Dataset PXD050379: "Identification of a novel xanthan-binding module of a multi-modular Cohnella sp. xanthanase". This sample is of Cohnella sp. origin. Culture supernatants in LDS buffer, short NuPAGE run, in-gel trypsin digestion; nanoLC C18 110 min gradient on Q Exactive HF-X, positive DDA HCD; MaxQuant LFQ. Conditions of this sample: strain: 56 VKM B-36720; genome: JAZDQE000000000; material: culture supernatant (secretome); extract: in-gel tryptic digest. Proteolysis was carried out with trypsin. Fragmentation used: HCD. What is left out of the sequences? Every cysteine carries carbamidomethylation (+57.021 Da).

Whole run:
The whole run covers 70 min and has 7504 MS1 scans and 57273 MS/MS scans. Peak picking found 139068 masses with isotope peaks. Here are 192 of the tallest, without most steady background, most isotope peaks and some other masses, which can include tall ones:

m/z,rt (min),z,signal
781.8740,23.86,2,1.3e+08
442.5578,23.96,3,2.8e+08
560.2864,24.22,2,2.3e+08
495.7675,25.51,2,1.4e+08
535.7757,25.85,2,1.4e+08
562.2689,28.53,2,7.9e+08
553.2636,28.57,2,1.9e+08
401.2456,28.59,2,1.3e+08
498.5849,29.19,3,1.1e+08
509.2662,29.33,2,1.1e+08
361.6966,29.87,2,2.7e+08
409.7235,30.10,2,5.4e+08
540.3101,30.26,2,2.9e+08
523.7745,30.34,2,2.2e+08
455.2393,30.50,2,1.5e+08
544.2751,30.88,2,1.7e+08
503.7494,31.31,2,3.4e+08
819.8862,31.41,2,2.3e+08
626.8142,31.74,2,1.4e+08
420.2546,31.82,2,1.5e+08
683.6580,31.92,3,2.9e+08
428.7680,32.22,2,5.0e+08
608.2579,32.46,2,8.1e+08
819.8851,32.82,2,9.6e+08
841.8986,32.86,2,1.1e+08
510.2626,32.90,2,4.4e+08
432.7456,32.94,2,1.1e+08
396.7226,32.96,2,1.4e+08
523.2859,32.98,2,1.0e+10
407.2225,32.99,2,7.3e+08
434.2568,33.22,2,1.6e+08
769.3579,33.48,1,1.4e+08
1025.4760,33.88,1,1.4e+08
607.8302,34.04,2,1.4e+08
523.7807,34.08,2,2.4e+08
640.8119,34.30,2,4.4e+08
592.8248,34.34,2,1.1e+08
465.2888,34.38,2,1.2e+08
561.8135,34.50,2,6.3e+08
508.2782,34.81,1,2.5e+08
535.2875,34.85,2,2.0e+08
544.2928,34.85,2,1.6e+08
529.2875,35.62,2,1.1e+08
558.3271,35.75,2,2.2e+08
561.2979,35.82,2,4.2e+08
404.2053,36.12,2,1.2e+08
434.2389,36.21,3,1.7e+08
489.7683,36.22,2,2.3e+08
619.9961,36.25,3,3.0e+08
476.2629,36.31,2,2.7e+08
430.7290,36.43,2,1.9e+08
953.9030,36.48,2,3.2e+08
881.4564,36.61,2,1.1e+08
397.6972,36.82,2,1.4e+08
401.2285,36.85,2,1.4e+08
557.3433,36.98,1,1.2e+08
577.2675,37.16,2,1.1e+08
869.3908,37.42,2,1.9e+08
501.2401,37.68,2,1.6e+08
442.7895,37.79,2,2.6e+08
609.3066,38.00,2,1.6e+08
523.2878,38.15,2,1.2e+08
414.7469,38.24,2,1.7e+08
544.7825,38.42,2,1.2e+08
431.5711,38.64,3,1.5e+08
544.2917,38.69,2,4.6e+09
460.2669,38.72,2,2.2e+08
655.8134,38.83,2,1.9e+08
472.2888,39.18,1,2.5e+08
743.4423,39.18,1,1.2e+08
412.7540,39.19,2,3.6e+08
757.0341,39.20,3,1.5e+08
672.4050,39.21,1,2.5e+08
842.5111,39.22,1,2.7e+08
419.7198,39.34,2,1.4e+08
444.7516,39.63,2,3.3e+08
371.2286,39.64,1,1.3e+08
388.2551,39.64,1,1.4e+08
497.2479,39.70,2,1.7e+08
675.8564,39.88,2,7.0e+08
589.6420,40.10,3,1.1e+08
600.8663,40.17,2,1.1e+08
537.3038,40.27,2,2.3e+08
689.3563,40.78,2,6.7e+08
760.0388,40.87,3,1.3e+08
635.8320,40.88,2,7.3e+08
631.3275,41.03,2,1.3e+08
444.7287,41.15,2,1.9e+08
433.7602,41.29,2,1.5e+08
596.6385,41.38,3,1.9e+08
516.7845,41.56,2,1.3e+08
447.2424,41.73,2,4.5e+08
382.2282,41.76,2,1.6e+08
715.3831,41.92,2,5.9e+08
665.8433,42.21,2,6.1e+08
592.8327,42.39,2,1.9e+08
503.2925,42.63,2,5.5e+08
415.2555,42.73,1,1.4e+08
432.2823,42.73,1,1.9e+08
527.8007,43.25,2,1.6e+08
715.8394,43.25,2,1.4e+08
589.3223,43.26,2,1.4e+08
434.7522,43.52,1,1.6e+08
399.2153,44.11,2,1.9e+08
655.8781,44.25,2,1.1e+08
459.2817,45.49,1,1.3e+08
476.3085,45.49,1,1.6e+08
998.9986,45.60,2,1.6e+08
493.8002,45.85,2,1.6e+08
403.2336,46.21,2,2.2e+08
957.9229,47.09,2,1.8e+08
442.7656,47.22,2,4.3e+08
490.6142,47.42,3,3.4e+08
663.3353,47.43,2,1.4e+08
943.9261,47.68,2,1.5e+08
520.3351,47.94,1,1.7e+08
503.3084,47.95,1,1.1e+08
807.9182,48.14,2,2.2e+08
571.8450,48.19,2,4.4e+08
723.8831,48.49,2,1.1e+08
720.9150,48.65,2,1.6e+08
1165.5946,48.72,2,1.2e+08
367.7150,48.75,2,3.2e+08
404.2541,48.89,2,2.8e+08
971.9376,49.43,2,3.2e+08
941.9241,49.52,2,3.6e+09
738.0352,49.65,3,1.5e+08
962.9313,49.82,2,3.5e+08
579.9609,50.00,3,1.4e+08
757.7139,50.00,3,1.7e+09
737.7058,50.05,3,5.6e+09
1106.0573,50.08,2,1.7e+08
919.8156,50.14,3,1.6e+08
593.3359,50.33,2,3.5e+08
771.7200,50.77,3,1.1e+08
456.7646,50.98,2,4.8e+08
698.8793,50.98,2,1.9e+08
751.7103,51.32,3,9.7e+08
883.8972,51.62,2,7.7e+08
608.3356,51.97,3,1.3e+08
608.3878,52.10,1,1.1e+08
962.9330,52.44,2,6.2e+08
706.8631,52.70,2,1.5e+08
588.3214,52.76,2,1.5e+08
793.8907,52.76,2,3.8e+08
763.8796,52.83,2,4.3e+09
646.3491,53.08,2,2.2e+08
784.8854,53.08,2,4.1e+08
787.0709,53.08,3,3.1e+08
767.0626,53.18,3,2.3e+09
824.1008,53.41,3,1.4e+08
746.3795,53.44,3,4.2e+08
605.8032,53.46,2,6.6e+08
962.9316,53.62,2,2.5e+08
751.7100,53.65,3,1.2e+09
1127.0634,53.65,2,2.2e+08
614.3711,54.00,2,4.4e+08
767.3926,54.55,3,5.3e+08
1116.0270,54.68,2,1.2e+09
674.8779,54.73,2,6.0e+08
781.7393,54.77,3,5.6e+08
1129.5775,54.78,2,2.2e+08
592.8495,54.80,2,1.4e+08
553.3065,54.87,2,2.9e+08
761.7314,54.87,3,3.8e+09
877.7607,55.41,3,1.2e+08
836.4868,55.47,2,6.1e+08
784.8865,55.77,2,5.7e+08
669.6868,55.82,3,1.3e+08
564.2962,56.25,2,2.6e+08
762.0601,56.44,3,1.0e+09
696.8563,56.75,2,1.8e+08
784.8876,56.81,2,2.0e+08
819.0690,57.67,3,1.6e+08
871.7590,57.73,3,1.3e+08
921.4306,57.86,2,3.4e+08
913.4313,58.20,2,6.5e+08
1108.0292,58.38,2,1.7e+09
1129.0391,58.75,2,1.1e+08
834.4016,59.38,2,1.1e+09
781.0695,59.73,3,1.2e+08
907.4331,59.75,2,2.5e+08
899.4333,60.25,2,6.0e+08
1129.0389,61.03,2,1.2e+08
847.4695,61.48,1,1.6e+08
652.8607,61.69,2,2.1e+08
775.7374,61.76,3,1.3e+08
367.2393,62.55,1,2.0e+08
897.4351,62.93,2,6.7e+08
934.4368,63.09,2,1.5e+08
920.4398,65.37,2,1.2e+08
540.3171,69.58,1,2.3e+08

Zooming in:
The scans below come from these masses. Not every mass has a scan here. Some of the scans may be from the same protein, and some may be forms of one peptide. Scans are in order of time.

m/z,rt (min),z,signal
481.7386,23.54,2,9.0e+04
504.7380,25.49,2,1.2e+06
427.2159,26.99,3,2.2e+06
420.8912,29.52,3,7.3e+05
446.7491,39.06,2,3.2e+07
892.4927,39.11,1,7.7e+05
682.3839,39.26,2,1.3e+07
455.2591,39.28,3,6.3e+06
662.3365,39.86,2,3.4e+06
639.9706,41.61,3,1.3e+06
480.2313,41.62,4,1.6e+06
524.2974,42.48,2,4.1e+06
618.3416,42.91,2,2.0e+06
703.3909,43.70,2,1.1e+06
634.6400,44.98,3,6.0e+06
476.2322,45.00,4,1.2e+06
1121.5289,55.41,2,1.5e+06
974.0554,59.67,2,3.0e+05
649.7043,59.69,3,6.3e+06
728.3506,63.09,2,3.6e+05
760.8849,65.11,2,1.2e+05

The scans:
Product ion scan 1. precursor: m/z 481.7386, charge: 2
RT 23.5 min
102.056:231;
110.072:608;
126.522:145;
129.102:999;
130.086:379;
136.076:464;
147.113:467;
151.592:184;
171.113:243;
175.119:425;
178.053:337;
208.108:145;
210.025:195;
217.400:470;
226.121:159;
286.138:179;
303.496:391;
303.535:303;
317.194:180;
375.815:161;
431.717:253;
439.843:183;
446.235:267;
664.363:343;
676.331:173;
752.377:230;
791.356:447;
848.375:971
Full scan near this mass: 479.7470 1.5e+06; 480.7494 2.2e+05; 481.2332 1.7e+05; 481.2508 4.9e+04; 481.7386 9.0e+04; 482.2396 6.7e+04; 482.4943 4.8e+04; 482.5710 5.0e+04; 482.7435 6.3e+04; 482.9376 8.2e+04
Peaks accounted for: 175.12: y_1 +R, 317.19: y_3 +AA, 446.24: y_4 +E, 676.33: y_6 +TE, 791.36: y_7 +D, 848.38: y_8 +G, 171.11: b_2 +IG, 286.14: b_3 +D, 102.06: immonium E
Likeliest peptide: IGDTEEAAR picked at isotope +1 [0.99]
Protein: SDR family oxidoreductase (KB449_02855, A0ABT6TAL7, Cohnella hashimotonis)

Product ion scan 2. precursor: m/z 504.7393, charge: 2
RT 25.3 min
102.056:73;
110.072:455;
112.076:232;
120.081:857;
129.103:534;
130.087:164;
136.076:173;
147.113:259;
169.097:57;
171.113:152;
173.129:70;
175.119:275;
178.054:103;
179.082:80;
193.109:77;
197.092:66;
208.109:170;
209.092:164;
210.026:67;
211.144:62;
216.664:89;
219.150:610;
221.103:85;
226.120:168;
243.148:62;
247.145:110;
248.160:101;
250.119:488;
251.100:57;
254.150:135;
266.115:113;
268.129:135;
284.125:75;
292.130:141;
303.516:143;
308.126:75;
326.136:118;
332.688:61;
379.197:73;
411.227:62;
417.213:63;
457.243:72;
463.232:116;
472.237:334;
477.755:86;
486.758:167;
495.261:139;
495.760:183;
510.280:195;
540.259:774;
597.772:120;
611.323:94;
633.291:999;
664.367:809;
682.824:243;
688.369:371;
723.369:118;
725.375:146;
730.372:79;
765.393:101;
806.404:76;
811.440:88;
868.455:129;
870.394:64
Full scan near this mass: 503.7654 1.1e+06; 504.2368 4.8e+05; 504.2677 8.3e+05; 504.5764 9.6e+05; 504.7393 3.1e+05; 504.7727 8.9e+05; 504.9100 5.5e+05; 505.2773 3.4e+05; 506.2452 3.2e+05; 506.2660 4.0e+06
Peaks accounted for: 147.11: y_1 +K, 723.37: y_6, 870.39: y_7 +M(+15.99), 129.10: y_1-18, 130.09: y_1-17, 806.40: y_7-64, 221.10: b_2-64, 472.24: parent-64^2, 102.06: immonium E, 110.07: immonium H, 136.08: immonium Y
Likeliest peptide: HM(+15.99)YGLNEK picked at isotope +1 [0.50]; something unlisted [0.50]
Protein: Small ribosomal subunit protein uS4 (rpsD, A0ABT6TJJ8, Cohnella hashimotonis), if the peptide is right

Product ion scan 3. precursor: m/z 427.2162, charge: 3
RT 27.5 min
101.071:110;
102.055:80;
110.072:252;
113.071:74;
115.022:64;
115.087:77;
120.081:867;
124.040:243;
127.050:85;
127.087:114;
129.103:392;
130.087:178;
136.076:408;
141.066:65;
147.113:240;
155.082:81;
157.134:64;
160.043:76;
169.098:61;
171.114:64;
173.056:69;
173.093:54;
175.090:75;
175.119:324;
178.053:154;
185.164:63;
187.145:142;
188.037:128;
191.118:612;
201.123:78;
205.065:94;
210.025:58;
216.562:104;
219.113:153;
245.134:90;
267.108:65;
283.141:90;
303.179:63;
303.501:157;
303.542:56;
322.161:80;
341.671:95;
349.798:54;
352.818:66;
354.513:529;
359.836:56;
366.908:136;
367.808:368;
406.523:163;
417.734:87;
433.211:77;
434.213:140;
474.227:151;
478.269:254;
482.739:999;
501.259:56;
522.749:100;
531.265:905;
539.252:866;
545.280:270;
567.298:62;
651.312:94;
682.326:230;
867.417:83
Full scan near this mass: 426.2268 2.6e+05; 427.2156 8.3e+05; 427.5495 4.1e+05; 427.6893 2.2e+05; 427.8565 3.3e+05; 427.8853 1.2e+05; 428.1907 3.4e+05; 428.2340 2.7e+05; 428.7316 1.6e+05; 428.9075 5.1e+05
Peaks accounted for: 175.12: y_1 +R, 303.18: y_2 +Q, 545.28: y_5 +GAN, 341.67: y_6^2 +H, 867.42: y_8 +GQ, 434.21: y_8^2, 482.74: y_9^2 +P, 322.16: y_9^3, 531.27: y_10^2 +P, 354.51: y_10^3, 219.11: b_2 +AF, 474.23: y_9-17^2, 522.75: y_10-17^2, 191.12: a_2, 127.09: internal PG-28, 155.08: internal PG, 283.14: internal PGQ, 101.07: immonium Q, 110.07: immonium H, 120.08: immonium F
Likeliest peptide: AFPPGQHGANQR [0.99]
Protein: Small ribosomal subunit protein uS4 (rpsD, A0ABT6TJJ8, Cohnella hashimotonis)

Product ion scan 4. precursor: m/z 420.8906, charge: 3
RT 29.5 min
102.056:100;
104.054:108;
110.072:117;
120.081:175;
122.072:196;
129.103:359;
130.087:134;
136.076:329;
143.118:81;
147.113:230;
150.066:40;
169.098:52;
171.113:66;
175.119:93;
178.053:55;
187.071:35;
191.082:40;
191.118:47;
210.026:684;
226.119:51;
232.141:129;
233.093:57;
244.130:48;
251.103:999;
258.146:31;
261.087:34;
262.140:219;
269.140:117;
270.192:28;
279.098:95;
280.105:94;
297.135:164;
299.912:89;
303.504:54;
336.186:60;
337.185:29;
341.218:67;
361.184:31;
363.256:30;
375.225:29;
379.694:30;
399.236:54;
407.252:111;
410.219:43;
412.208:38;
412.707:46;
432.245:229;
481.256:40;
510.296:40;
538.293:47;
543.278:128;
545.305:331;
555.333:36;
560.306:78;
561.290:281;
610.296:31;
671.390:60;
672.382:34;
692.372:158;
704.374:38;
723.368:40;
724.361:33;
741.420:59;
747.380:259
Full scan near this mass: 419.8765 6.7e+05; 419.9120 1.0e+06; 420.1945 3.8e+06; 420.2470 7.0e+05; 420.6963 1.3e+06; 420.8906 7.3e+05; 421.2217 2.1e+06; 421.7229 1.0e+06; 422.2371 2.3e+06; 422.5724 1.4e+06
Peaks accounted for: 147.11: y_1 +K, 560.31: y_5, 723.37: y_6 +Y, 270.19: b_2 +LR, 407.25: b_3 +H, 538.29: b_4 +M, 379.69: b_6^2 +YG, 129.10: y_1-18, 130.09: y_1-17, 258.15: y_2-18, 543.28: y_5-17, 510.30: a_4, 102.06: immonium E, 104.05: immonium M, 110.07: immonium H, 136.08: immonium Y
Likeliest peptide: LRHMYGLNEK [0.99]
Protein: Small ribosomal subunit protein uS4 (rpsD, A0ABT6TJJ8, Cohnella hashimotonis)

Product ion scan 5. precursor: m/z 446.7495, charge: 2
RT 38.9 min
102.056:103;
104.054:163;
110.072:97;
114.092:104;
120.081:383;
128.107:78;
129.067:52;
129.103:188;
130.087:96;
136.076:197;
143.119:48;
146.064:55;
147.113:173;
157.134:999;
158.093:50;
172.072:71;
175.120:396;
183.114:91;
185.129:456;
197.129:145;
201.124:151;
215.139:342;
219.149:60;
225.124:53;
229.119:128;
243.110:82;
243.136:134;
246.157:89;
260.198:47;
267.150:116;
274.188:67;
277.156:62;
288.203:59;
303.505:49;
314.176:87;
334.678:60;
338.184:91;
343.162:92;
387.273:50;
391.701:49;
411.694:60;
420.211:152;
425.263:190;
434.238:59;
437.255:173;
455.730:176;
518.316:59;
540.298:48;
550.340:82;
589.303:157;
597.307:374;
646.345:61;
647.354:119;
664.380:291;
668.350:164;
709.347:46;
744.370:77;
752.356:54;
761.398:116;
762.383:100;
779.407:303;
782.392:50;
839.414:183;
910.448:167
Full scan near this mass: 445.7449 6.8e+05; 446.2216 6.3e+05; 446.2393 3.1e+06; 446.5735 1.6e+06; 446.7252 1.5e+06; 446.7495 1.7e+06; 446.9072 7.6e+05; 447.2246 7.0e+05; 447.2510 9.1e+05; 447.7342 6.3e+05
Peaks accounted for: 175.12: y_1 +R, 338.18: y_2 +Y, 437.26: y_3 +V, 550.34: y_4 +L, 664.38: y_5 +N, 779.41: y_6 +D, 229.12: b_2 +LD, 343.16: b_3 +N, 158.09: y_1-17, 647.35: y_5-17, 761.40: y_6-18, 762.38: y_6-17, 201.12: a_2, 136.08: immonium Y
Likeliest peptide: LDNLVYR [0.99]
Protein: Small ribosomal subunit protein uS4 (rpsD, A0ABT6TJJ8, Cohnella hashimotonis)

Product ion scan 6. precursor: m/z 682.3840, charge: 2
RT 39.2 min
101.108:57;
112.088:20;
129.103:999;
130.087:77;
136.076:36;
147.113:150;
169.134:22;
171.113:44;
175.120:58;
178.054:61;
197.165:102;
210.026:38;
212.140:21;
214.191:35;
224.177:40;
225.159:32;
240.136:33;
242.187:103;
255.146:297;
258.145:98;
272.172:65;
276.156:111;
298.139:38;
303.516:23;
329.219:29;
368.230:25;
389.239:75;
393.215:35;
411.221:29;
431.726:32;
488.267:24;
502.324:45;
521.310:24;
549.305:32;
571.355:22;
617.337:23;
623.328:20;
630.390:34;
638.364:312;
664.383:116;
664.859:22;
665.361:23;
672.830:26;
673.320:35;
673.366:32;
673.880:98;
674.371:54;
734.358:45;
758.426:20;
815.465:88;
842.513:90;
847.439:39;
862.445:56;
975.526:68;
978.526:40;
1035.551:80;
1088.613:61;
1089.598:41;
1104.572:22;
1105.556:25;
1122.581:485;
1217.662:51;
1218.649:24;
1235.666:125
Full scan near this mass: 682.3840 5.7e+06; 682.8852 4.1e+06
Peaks accounted for: 147.11: y_1 +K, 276.16: y_2 +E, 389.24: y_3 +L, 502.32: y_4 +L, 630.39: y_5 +Q, 815.47: y_7 +GQ, 978.53: y_8 +Y, 1035.55: y_9 +G, 1122.58: y_10 +S, 1235.67: y_11 +I, 242.19: b_2 +KI, 329.22: b_3 +S, 549.31: b_5 +GY, 862.45: b_8 +GQQ, 431.73: b_8^2, 975.53: b_9 +L, 488.27: b_9^2, 1088.61: b_10 +L, 1217.66: b_11 +E, 129.10: y_1-18, 130.09: y_1-17, 258.15: y_2-18, 1104.57: y_10-18, 1105.56: y_10-17, 1218.65: y_11-17, 224.18: b_2-18, 225.16: b_2-17, 368.23: b_4-18, 101.11: a_1, 214.19: a_2, 521.31: a_5, 136.08: immonium Y
Likeliest peptide: KISGYGQQLLEK [0.99]
Protein: Small ribosomal subunit protein uS4 (rpsD, A0ABT6TJJ8, Cohnella hashimotonis)

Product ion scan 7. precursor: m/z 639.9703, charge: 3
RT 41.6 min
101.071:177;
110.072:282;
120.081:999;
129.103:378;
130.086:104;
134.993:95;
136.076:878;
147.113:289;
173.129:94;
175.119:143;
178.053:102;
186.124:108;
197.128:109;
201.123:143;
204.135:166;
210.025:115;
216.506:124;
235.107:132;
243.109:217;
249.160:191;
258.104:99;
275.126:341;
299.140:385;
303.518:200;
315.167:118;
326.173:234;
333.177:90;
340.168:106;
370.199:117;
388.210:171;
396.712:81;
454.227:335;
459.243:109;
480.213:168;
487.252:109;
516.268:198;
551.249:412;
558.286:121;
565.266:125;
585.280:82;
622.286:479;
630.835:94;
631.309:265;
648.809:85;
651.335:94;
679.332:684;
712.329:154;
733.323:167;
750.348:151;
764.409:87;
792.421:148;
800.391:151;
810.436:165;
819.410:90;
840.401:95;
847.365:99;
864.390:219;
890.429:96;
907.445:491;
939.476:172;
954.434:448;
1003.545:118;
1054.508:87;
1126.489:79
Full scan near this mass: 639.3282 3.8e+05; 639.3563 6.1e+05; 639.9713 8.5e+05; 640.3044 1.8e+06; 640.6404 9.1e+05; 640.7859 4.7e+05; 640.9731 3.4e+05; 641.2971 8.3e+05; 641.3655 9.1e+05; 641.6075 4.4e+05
Peaks accounted for: 147.11: y_1 +K, 204.14: y_2 +G, 333.18: y_3 +E, 480.21: y_4 +M(+15.99), 551.25: y_5 +A, 622.29: y_6 +A, 750.35: y_7 +Q, 864.39: y_8 +N, 1126.49: y_10 +DF, 275.13: b_2 +HH, 388.21: b_3 +I, 459.24: b_4 +A, 516.27: b_5 +G, 679.33: b_6 +Y, 340.17: b_6^2, 792.42: b_7 +L, 396.71: b_7^2, 907.45: b_8 +D, 454.23: b_8^2, 1054.51: b_9 +F, 648.81: b_11^2 +NQ, 129.10: y_1-18, 130.09: y_1-17, 186.12: y_2-18, 315.17: y_3-18, 487.25: y_5-64, 558.29: y_6-64, 733.32: y_7-17, 800.39: y_8-64, 847.37: y_8-17, 370.20: b_3-18, 651.34: a_6, 243.11: internal NQ, 101.07: immonium Q, 110.07: immonium H, 120.08: immonium F, 136.08: immonium Y
Likeliest peptide: HHIAGYLDFNQAAM(+15.99)EGK [0.99]
Protein: Small ribosomal subunit protein uS4 (rpsD, A0ABT6TJJ8, Cohnella hashimotonis)

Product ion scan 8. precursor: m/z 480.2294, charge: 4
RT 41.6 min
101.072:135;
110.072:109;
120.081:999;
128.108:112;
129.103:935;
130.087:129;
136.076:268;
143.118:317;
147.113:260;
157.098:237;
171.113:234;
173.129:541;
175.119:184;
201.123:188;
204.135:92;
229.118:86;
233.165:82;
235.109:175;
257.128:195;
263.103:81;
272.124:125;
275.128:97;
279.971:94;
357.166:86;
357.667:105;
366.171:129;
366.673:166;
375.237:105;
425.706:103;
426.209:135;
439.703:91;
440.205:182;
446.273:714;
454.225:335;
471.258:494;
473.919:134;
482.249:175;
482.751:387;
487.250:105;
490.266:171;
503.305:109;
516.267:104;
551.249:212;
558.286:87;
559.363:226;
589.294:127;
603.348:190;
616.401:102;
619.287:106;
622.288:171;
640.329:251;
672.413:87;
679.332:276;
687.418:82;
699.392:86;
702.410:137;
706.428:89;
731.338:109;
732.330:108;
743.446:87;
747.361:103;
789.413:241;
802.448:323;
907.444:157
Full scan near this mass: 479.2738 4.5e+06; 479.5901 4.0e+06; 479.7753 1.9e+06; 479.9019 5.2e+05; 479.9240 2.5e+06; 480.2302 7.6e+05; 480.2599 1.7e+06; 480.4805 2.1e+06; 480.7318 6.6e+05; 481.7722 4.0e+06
The same neutral mass as scan 7, in a different charge state and at about the same time. Shared peaks include that scan's b_5, b_6, b_8, b_8^2, y_1, y_2, y_5 and y_6.
Peaks accounted for: 147.11: y_1 +K, 204.14: y_2 +G, 551.25: y_5 +AM(+15.99)E, 622.29: y_6 +A, 275.13: b_2 +HH, 516.27: b_5 +IAG, 679.33: b_6 +Y, 907.44: b_8 +LD, 454.23: b_8^2, 129.10: y_1-18, 130.09: y_1-17, 487.25: y_5-64, 558.29: y_6-64, 732.33: y_7-18, 366.67: y_7-18^2, 101.07: immonium Q, 110.07: immonium H, 120.08: immonium F, 136.08: immonium Y
Likeliest peptide: HHIAGYLDFNQAAM(+15.99)EGK [0.99]
Protein: Small ribosomal subunit protein uS4 (rpsD, A0ABT6TJJ8, Cohnella hashimotonis)

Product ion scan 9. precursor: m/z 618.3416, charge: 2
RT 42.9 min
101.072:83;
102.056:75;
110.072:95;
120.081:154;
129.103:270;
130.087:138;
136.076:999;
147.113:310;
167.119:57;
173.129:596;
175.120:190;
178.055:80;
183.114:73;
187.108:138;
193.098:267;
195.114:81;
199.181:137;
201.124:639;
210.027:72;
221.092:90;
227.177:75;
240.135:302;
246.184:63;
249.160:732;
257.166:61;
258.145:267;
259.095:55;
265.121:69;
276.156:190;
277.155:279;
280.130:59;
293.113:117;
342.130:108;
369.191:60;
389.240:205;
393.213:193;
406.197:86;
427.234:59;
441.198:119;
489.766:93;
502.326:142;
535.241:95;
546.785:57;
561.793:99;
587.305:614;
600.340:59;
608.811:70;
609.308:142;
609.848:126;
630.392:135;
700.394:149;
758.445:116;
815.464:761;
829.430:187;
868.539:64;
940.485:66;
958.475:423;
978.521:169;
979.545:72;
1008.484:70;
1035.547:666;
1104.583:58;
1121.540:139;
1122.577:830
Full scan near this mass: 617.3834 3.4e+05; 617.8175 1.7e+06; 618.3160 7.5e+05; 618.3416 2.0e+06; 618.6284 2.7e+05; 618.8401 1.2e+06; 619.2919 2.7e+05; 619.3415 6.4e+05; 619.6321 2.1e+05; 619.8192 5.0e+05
Relative to scan 6, the neutral mass is about 128.08 Da lighter. Recurring here: that scan's y_2, y_3, y_4, y_5, y_7, y_8, y_9 and y_10.
Peaks accounted for: 147.11: y_1 +K, 276.16: y_2 +E, 389.24: y_3 +L, 502.33: y_4 +L, 630.39: y_5 +Q, 758.45: y_6 +Q, 815.46: y_7 +G, 978.52: y_8 +Y, 489.77: y_8^2, 1035.55: y_9 +G, 1122.58: y_10 +S, 561.79: y_10^2, 201.12: b_2 +IS, 258.15: b_3 +G, 129.10: y_1-18, 130.09: y_1-17, 1104.58: y_10-18, 183.11: b_2-18, 240.14: b_3-18, 829.43: b_8-18, 173.13: a_2, 193.10: internal GY-28, 199.18: internal LL-28, 221.09: internal GY, 227.18: internal LL, 427.23: internal GQQL, 101.07: immonium Q, 102.06: immonium E, 136.08: immonium Y
Likeliest peptide: ISGYGQQLLEK [0.90]
Protein: Small ribosomal subunit protein uS4 (rpsD, A0ABT6TJJ8, Cohnella hashimotonis)

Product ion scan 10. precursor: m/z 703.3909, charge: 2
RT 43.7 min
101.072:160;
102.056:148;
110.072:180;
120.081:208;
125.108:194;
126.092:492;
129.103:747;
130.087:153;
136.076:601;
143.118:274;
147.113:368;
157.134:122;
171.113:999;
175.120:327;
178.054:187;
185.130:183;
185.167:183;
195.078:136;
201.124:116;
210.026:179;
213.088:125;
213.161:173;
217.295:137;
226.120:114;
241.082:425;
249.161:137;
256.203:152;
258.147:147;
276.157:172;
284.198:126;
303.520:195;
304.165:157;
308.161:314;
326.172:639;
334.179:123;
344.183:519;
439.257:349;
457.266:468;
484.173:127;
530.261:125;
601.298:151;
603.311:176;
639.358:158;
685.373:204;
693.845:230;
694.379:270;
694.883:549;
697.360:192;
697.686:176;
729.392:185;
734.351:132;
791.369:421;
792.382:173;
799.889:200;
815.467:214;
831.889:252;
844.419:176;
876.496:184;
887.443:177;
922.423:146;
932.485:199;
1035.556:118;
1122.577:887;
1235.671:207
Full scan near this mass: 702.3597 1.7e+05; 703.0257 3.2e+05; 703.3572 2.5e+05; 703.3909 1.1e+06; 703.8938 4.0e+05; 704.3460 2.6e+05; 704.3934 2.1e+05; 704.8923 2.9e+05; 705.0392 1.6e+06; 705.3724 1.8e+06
Against scan 6, the neutral mass is about 42.01 Da heavier. Recurring here: that scan's y_1, y_2, y_7, y_9, y_10 and y_11. Shifted by that mass: scan 6's b_2 to 284.20.
Peaks accounted for: 147.11: y_1 +K, 276.16: y_2 +E, 815.47: y_7, 1035.56: y_9 +GY, 1122.58: y_10 +S, 1235.67: y_11 +I, 171.11: b_1 +(+42.01)-K, 284.20: b_2 +I, 129.10: y_1-18, 130.09: y_1-17, 258.15: y_2-18, 143.12: a_1, 256.20: a_2, 694.38: parent-18^2, 694.88: parent-17^2, 101.07: immonium Q, 102.06: immonium E, 136.08: immonium Y
Likeliest peptide: (+42.01)-KISGYGQQLLEK [0.85]; something unlisted [0.15]
Protein: Small ribosomal subunit protein uS4 (rpsD, A0ABT6TJJ8, Cohnella hashimotonis)

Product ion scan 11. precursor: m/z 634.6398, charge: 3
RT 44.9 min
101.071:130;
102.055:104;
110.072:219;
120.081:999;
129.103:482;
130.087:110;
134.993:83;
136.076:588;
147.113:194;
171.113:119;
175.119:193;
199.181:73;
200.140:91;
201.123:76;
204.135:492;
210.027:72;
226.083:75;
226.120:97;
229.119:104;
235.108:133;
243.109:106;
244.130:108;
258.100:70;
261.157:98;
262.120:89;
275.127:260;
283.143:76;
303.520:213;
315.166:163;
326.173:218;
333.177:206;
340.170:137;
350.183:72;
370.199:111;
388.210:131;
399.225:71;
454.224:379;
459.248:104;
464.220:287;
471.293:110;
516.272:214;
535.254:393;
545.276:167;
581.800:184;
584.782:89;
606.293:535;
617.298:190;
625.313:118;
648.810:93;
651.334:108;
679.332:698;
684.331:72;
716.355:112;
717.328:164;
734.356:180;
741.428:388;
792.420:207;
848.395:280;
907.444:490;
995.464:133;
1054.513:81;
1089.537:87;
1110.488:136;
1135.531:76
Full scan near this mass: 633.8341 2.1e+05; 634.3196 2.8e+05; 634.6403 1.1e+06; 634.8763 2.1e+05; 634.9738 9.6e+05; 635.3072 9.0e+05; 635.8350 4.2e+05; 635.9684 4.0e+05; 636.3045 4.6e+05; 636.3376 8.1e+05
Against scan 8, this peptide measures about 15.99 Da lighter. The peaks in common include that scan's b_2, b_5, b_6, b_8, b_8^2, y_1 and y_2. Moved by the same mass: that scan's y_5 to 535.25, y_6 to 606.29.
Peaks accounted for: 147.11: y_1 +K, 204.14: y_2 +G, 333.18: y_3 +E, 464.22: y_4 +M, 535.25: y_5 +A, 606.29: y_6 +A, 734.36: y_7 +Q, 848.40: y_8 +N, 995.46: y_9 +F, 1110.49: y_10 +D, 275.13: b_2 +HH, 388.21: b_3 +I, 459.25: b_4 +A, 516.27: b_5 +G, 679.33: b_6 +Y, 340.17: b_6^2, 792.42: b_7 +L, 907.44: b_8 +D, 454.22: b_8^2, 1054.51: b_9 +F, 584.78: b_10^2 +N, 648.81: b_11^2 +Q, 684.33: b_12^2 +A, 129.10: y_1-18, 130.09: y_1-17, 315.17: y_3-18, 717.33: y_7-17, 370.20: b_3-18, 651.33: a_6, 201.12: internal LD-28, 229.12: internal LD, 243.11: internal NQ, 262.12: internal FN, 101.07: immonium Q, 102.06: immonium E, 110.07: immonium H, 120.08: immonium F, 136.08: immonium Y
Likeliest peptide: HHIAGYLDFNQAAMEGK [0.99]
Protein: Small ribosomal subunit protein uS4 (rpsD, A0ABT6TJJ8, Cohnella hashimotonis)

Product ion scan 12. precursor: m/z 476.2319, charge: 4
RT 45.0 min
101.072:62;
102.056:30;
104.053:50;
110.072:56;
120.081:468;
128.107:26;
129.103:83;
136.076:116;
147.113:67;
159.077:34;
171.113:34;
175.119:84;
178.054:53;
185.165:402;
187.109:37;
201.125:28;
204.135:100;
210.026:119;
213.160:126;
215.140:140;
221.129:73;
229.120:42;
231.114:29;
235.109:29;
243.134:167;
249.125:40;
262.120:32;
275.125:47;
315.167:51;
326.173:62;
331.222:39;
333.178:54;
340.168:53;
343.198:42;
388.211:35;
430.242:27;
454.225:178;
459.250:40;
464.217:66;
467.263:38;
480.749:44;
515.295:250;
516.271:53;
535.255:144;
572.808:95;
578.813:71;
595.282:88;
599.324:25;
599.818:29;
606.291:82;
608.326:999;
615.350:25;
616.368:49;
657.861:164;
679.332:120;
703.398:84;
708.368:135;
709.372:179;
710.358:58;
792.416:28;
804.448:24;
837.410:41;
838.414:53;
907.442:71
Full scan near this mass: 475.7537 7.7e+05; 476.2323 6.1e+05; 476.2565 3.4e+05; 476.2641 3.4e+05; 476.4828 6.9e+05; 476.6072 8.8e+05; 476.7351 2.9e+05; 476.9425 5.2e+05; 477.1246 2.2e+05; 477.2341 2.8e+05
Same neutral mass as scan 11, in a different charge state and at about the same time. Shared peaks include that scan's b_8, b_8^2, y_1, y_2, y_3, y_4, y_5 and y_6.
Peaks accounted for: 147.11: y_1 +K, 204.14: y_2 +G, 333.18: y_3 +E, 464.22: y_4 +M, 535.26: y_5 +A, 606.29: y_6 +A, 275.13: b_2 +HH, 388.21: b_3 +I, 459.25: b_4 +A, 516.27: b_5 +G, 679.33: b_6 +Y, 340.17: b_6^2, 792.42: b_7 +L, 907.44: b_8 +D, 454.23: b_8^2, 129.10: y_1-18, 187.11: y_2-17, 315.17: y_3-18, 101.07: immonium Q, 102.06: immonium E, 104.05: immonium M, 110.07: immonium H, 120.08: immonium F, 136.08: immonium Y
Likeliest peptide: HHIAGYLDFNQAAMEGK [0.99]
Protein: Small ribosomal subunit protein uS4 (rpsD, A0ABT6TJJ8, Cohnella hashimotonis)

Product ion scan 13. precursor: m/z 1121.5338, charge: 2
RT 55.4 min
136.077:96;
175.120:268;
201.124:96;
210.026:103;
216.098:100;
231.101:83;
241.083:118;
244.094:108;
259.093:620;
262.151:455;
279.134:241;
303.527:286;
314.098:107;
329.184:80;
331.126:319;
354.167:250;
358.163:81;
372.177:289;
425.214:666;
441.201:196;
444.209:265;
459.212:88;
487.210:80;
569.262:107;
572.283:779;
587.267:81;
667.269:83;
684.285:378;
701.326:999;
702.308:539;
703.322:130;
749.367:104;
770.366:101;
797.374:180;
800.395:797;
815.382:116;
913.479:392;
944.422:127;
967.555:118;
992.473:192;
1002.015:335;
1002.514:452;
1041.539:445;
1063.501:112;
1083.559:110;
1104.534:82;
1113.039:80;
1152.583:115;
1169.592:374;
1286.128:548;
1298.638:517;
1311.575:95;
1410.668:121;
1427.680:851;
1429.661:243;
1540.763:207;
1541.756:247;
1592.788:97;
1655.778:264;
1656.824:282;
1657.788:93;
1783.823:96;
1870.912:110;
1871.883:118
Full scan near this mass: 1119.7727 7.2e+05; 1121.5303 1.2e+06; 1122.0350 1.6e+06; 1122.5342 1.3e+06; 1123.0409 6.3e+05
Peaks accounted for: no ion series assigned
Likeliest peptide: unassigned

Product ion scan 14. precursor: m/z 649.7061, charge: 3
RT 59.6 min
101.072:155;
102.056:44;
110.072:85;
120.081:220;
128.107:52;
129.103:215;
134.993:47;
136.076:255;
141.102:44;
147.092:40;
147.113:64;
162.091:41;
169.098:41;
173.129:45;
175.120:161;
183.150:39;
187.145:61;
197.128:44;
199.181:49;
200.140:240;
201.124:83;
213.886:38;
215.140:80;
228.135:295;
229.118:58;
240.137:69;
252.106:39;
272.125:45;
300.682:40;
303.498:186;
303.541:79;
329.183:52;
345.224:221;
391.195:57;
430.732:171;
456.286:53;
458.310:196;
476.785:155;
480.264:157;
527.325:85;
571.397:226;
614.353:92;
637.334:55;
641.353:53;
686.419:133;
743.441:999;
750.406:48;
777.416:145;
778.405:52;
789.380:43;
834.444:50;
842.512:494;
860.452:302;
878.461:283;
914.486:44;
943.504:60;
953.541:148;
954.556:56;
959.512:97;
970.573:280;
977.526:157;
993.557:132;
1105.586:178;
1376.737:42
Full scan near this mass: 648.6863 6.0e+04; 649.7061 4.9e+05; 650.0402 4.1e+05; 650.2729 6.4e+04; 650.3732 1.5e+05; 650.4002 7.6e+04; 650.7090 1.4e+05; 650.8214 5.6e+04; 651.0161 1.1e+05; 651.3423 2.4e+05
Peaks accounted for: 175.12: y_1 +R, 345.22: y_3 +GL, 458.31: y_4 +I, 571.40: y_5 +L, 686.42: y_6 +D, 743.44: y_7 +G, 842.51: y_8 +V, 970.57: y_9 +Q, 456.29: b_4, 527.33: b_5 +A, 614.35: b_6 +S, 777.42: b_7 +Y, 878.46: b_8 +T, 977.53: b_9 +V, 1105.59: b_10 +Q, 953.54: y_9-17, 476.79: y_9-18^2, 430.73: b_8-18^2, 959.51: b_9-18, 480.26: b_9-18^2, 173.13: internal TV-28, 200.14: internal VQ-28, 201.12: internal TV, 228.14: internal VQ, 229.12: internal DI, 272.13: internal VGD, 329.18: internal TVQ, 101.07: immonium Q, 136.08: immonium Y
Likeliest peptide: KVDIASYTVQVGDLIGLR [0.99]
Protein: Small ribosomal subunit protein uS4 (rpsD, A0ABT6TJJ8, Cohnella hashimotonis)

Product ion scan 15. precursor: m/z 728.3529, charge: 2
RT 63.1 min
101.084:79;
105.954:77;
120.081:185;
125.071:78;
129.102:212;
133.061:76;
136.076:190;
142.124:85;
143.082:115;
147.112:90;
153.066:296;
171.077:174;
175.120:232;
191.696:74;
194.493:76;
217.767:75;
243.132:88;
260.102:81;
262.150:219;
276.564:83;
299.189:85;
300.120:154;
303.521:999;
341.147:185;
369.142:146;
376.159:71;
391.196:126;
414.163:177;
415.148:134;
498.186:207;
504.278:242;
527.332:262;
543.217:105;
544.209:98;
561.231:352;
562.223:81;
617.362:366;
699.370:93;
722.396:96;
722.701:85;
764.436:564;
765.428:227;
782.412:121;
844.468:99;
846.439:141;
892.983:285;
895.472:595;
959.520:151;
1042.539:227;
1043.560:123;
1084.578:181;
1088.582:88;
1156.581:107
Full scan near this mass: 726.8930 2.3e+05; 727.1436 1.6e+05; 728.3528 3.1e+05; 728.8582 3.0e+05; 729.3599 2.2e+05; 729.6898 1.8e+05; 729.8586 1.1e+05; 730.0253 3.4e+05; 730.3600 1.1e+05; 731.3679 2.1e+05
Peaks accounted for: 175.12: y_1 +R, 262.15: y_2 +S, 391.20: y_3 +E, 504.28: y_4 +L, 617.36: y_5 +L, 764.44: y_6 +F, 895.47: y_7 +M, 1042.54: y_8 +F, 1156.58: y_9 +N, 171.08: b_2 +(+26.02)-SG, 300.12: b_3 +E, 414.16: b_4 +N, 561.23: b_5 +F, 153.07: b_2-18, 543.22: b_5-18, 544.21: b_5-17, 143.08: a_2, 120.08: immonium F
Likeliest peptide: (+26.02)-SGENFMFLLESR [0.90]
Protein: Small ribosomal subunit protein uS4 (rpsD, A0ABT6TJJ8, Cohnella hashimotonis)

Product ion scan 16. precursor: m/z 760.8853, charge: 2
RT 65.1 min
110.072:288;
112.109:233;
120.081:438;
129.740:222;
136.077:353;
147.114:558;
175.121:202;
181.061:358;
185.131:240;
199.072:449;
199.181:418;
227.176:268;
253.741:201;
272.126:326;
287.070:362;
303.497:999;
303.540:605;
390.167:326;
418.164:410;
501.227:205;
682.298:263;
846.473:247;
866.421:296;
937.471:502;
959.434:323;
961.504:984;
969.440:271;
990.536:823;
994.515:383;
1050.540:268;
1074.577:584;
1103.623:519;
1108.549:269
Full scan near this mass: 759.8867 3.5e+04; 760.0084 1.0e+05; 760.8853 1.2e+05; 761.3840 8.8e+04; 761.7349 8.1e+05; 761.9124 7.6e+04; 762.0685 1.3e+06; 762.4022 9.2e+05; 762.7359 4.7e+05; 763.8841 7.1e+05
Peaks accounted for: no ion series assigned
Likeliest peptide: unidentified

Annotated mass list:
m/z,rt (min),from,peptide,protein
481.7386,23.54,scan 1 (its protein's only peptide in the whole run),IGDTEEAAR picked at isotope +1,SDR family oxidoreductase (A0ABT6TAL7) (rests on one peptide)
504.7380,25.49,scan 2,HM(+15.99)YGLNEK picked at isotope +1 (uncertain),"rpsD, if the peptide is right"
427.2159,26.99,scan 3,AFPPGQHGANQR,rpsD
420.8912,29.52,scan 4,LRHMYGLNEK,rpsD
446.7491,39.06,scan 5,LDNLVYR,rpsD
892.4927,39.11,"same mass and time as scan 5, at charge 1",LDNLVYR,rpsD
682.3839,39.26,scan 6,KISGYGQQLLEK,rpsD
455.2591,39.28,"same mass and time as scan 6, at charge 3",KISGYGQQLLEK,rpsD
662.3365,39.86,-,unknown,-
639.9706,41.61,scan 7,HHIAGYLDFNQAAM(+15.99)EGK,rpsD
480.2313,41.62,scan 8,HHIAGYLDFNQAAM(+15.99)EGK,rpsD
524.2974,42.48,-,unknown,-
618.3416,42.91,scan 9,ISGYGQQLLEK,rpsD
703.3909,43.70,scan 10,(+42.01)-KISGYGQQLLEK,rpsD
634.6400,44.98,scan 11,HHIAGYLDFNQAAMEGK,rpsD
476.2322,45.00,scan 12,HHIAGYLDFNQAAMEGK,rpsD
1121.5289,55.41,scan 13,unknown,-
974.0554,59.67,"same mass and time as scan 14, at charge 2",KVDIASYTVQVGDLIGLR,rpsD
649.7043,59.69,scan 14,KVDIASYTVQVGDLIGLR,rpsD
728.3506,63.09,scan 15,(+26.02)-SGENFMFLLESR,rpsD
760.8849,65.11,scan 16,unknown,-

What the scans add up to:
- Scans 3, 4, 5, 6, 7, 8, 9, 10, 11, 12, 14 and 15: 8 peptides of Small ribosomal subunit protein uS4 (rpsD, A0ABT6TJJ8, Cohnella hashimotonis). These scans cover residues 29-40, 42-53, 56-65, 81-99, 124-141 and 158-174 of its 199 residues. Scan 2 may belong here too.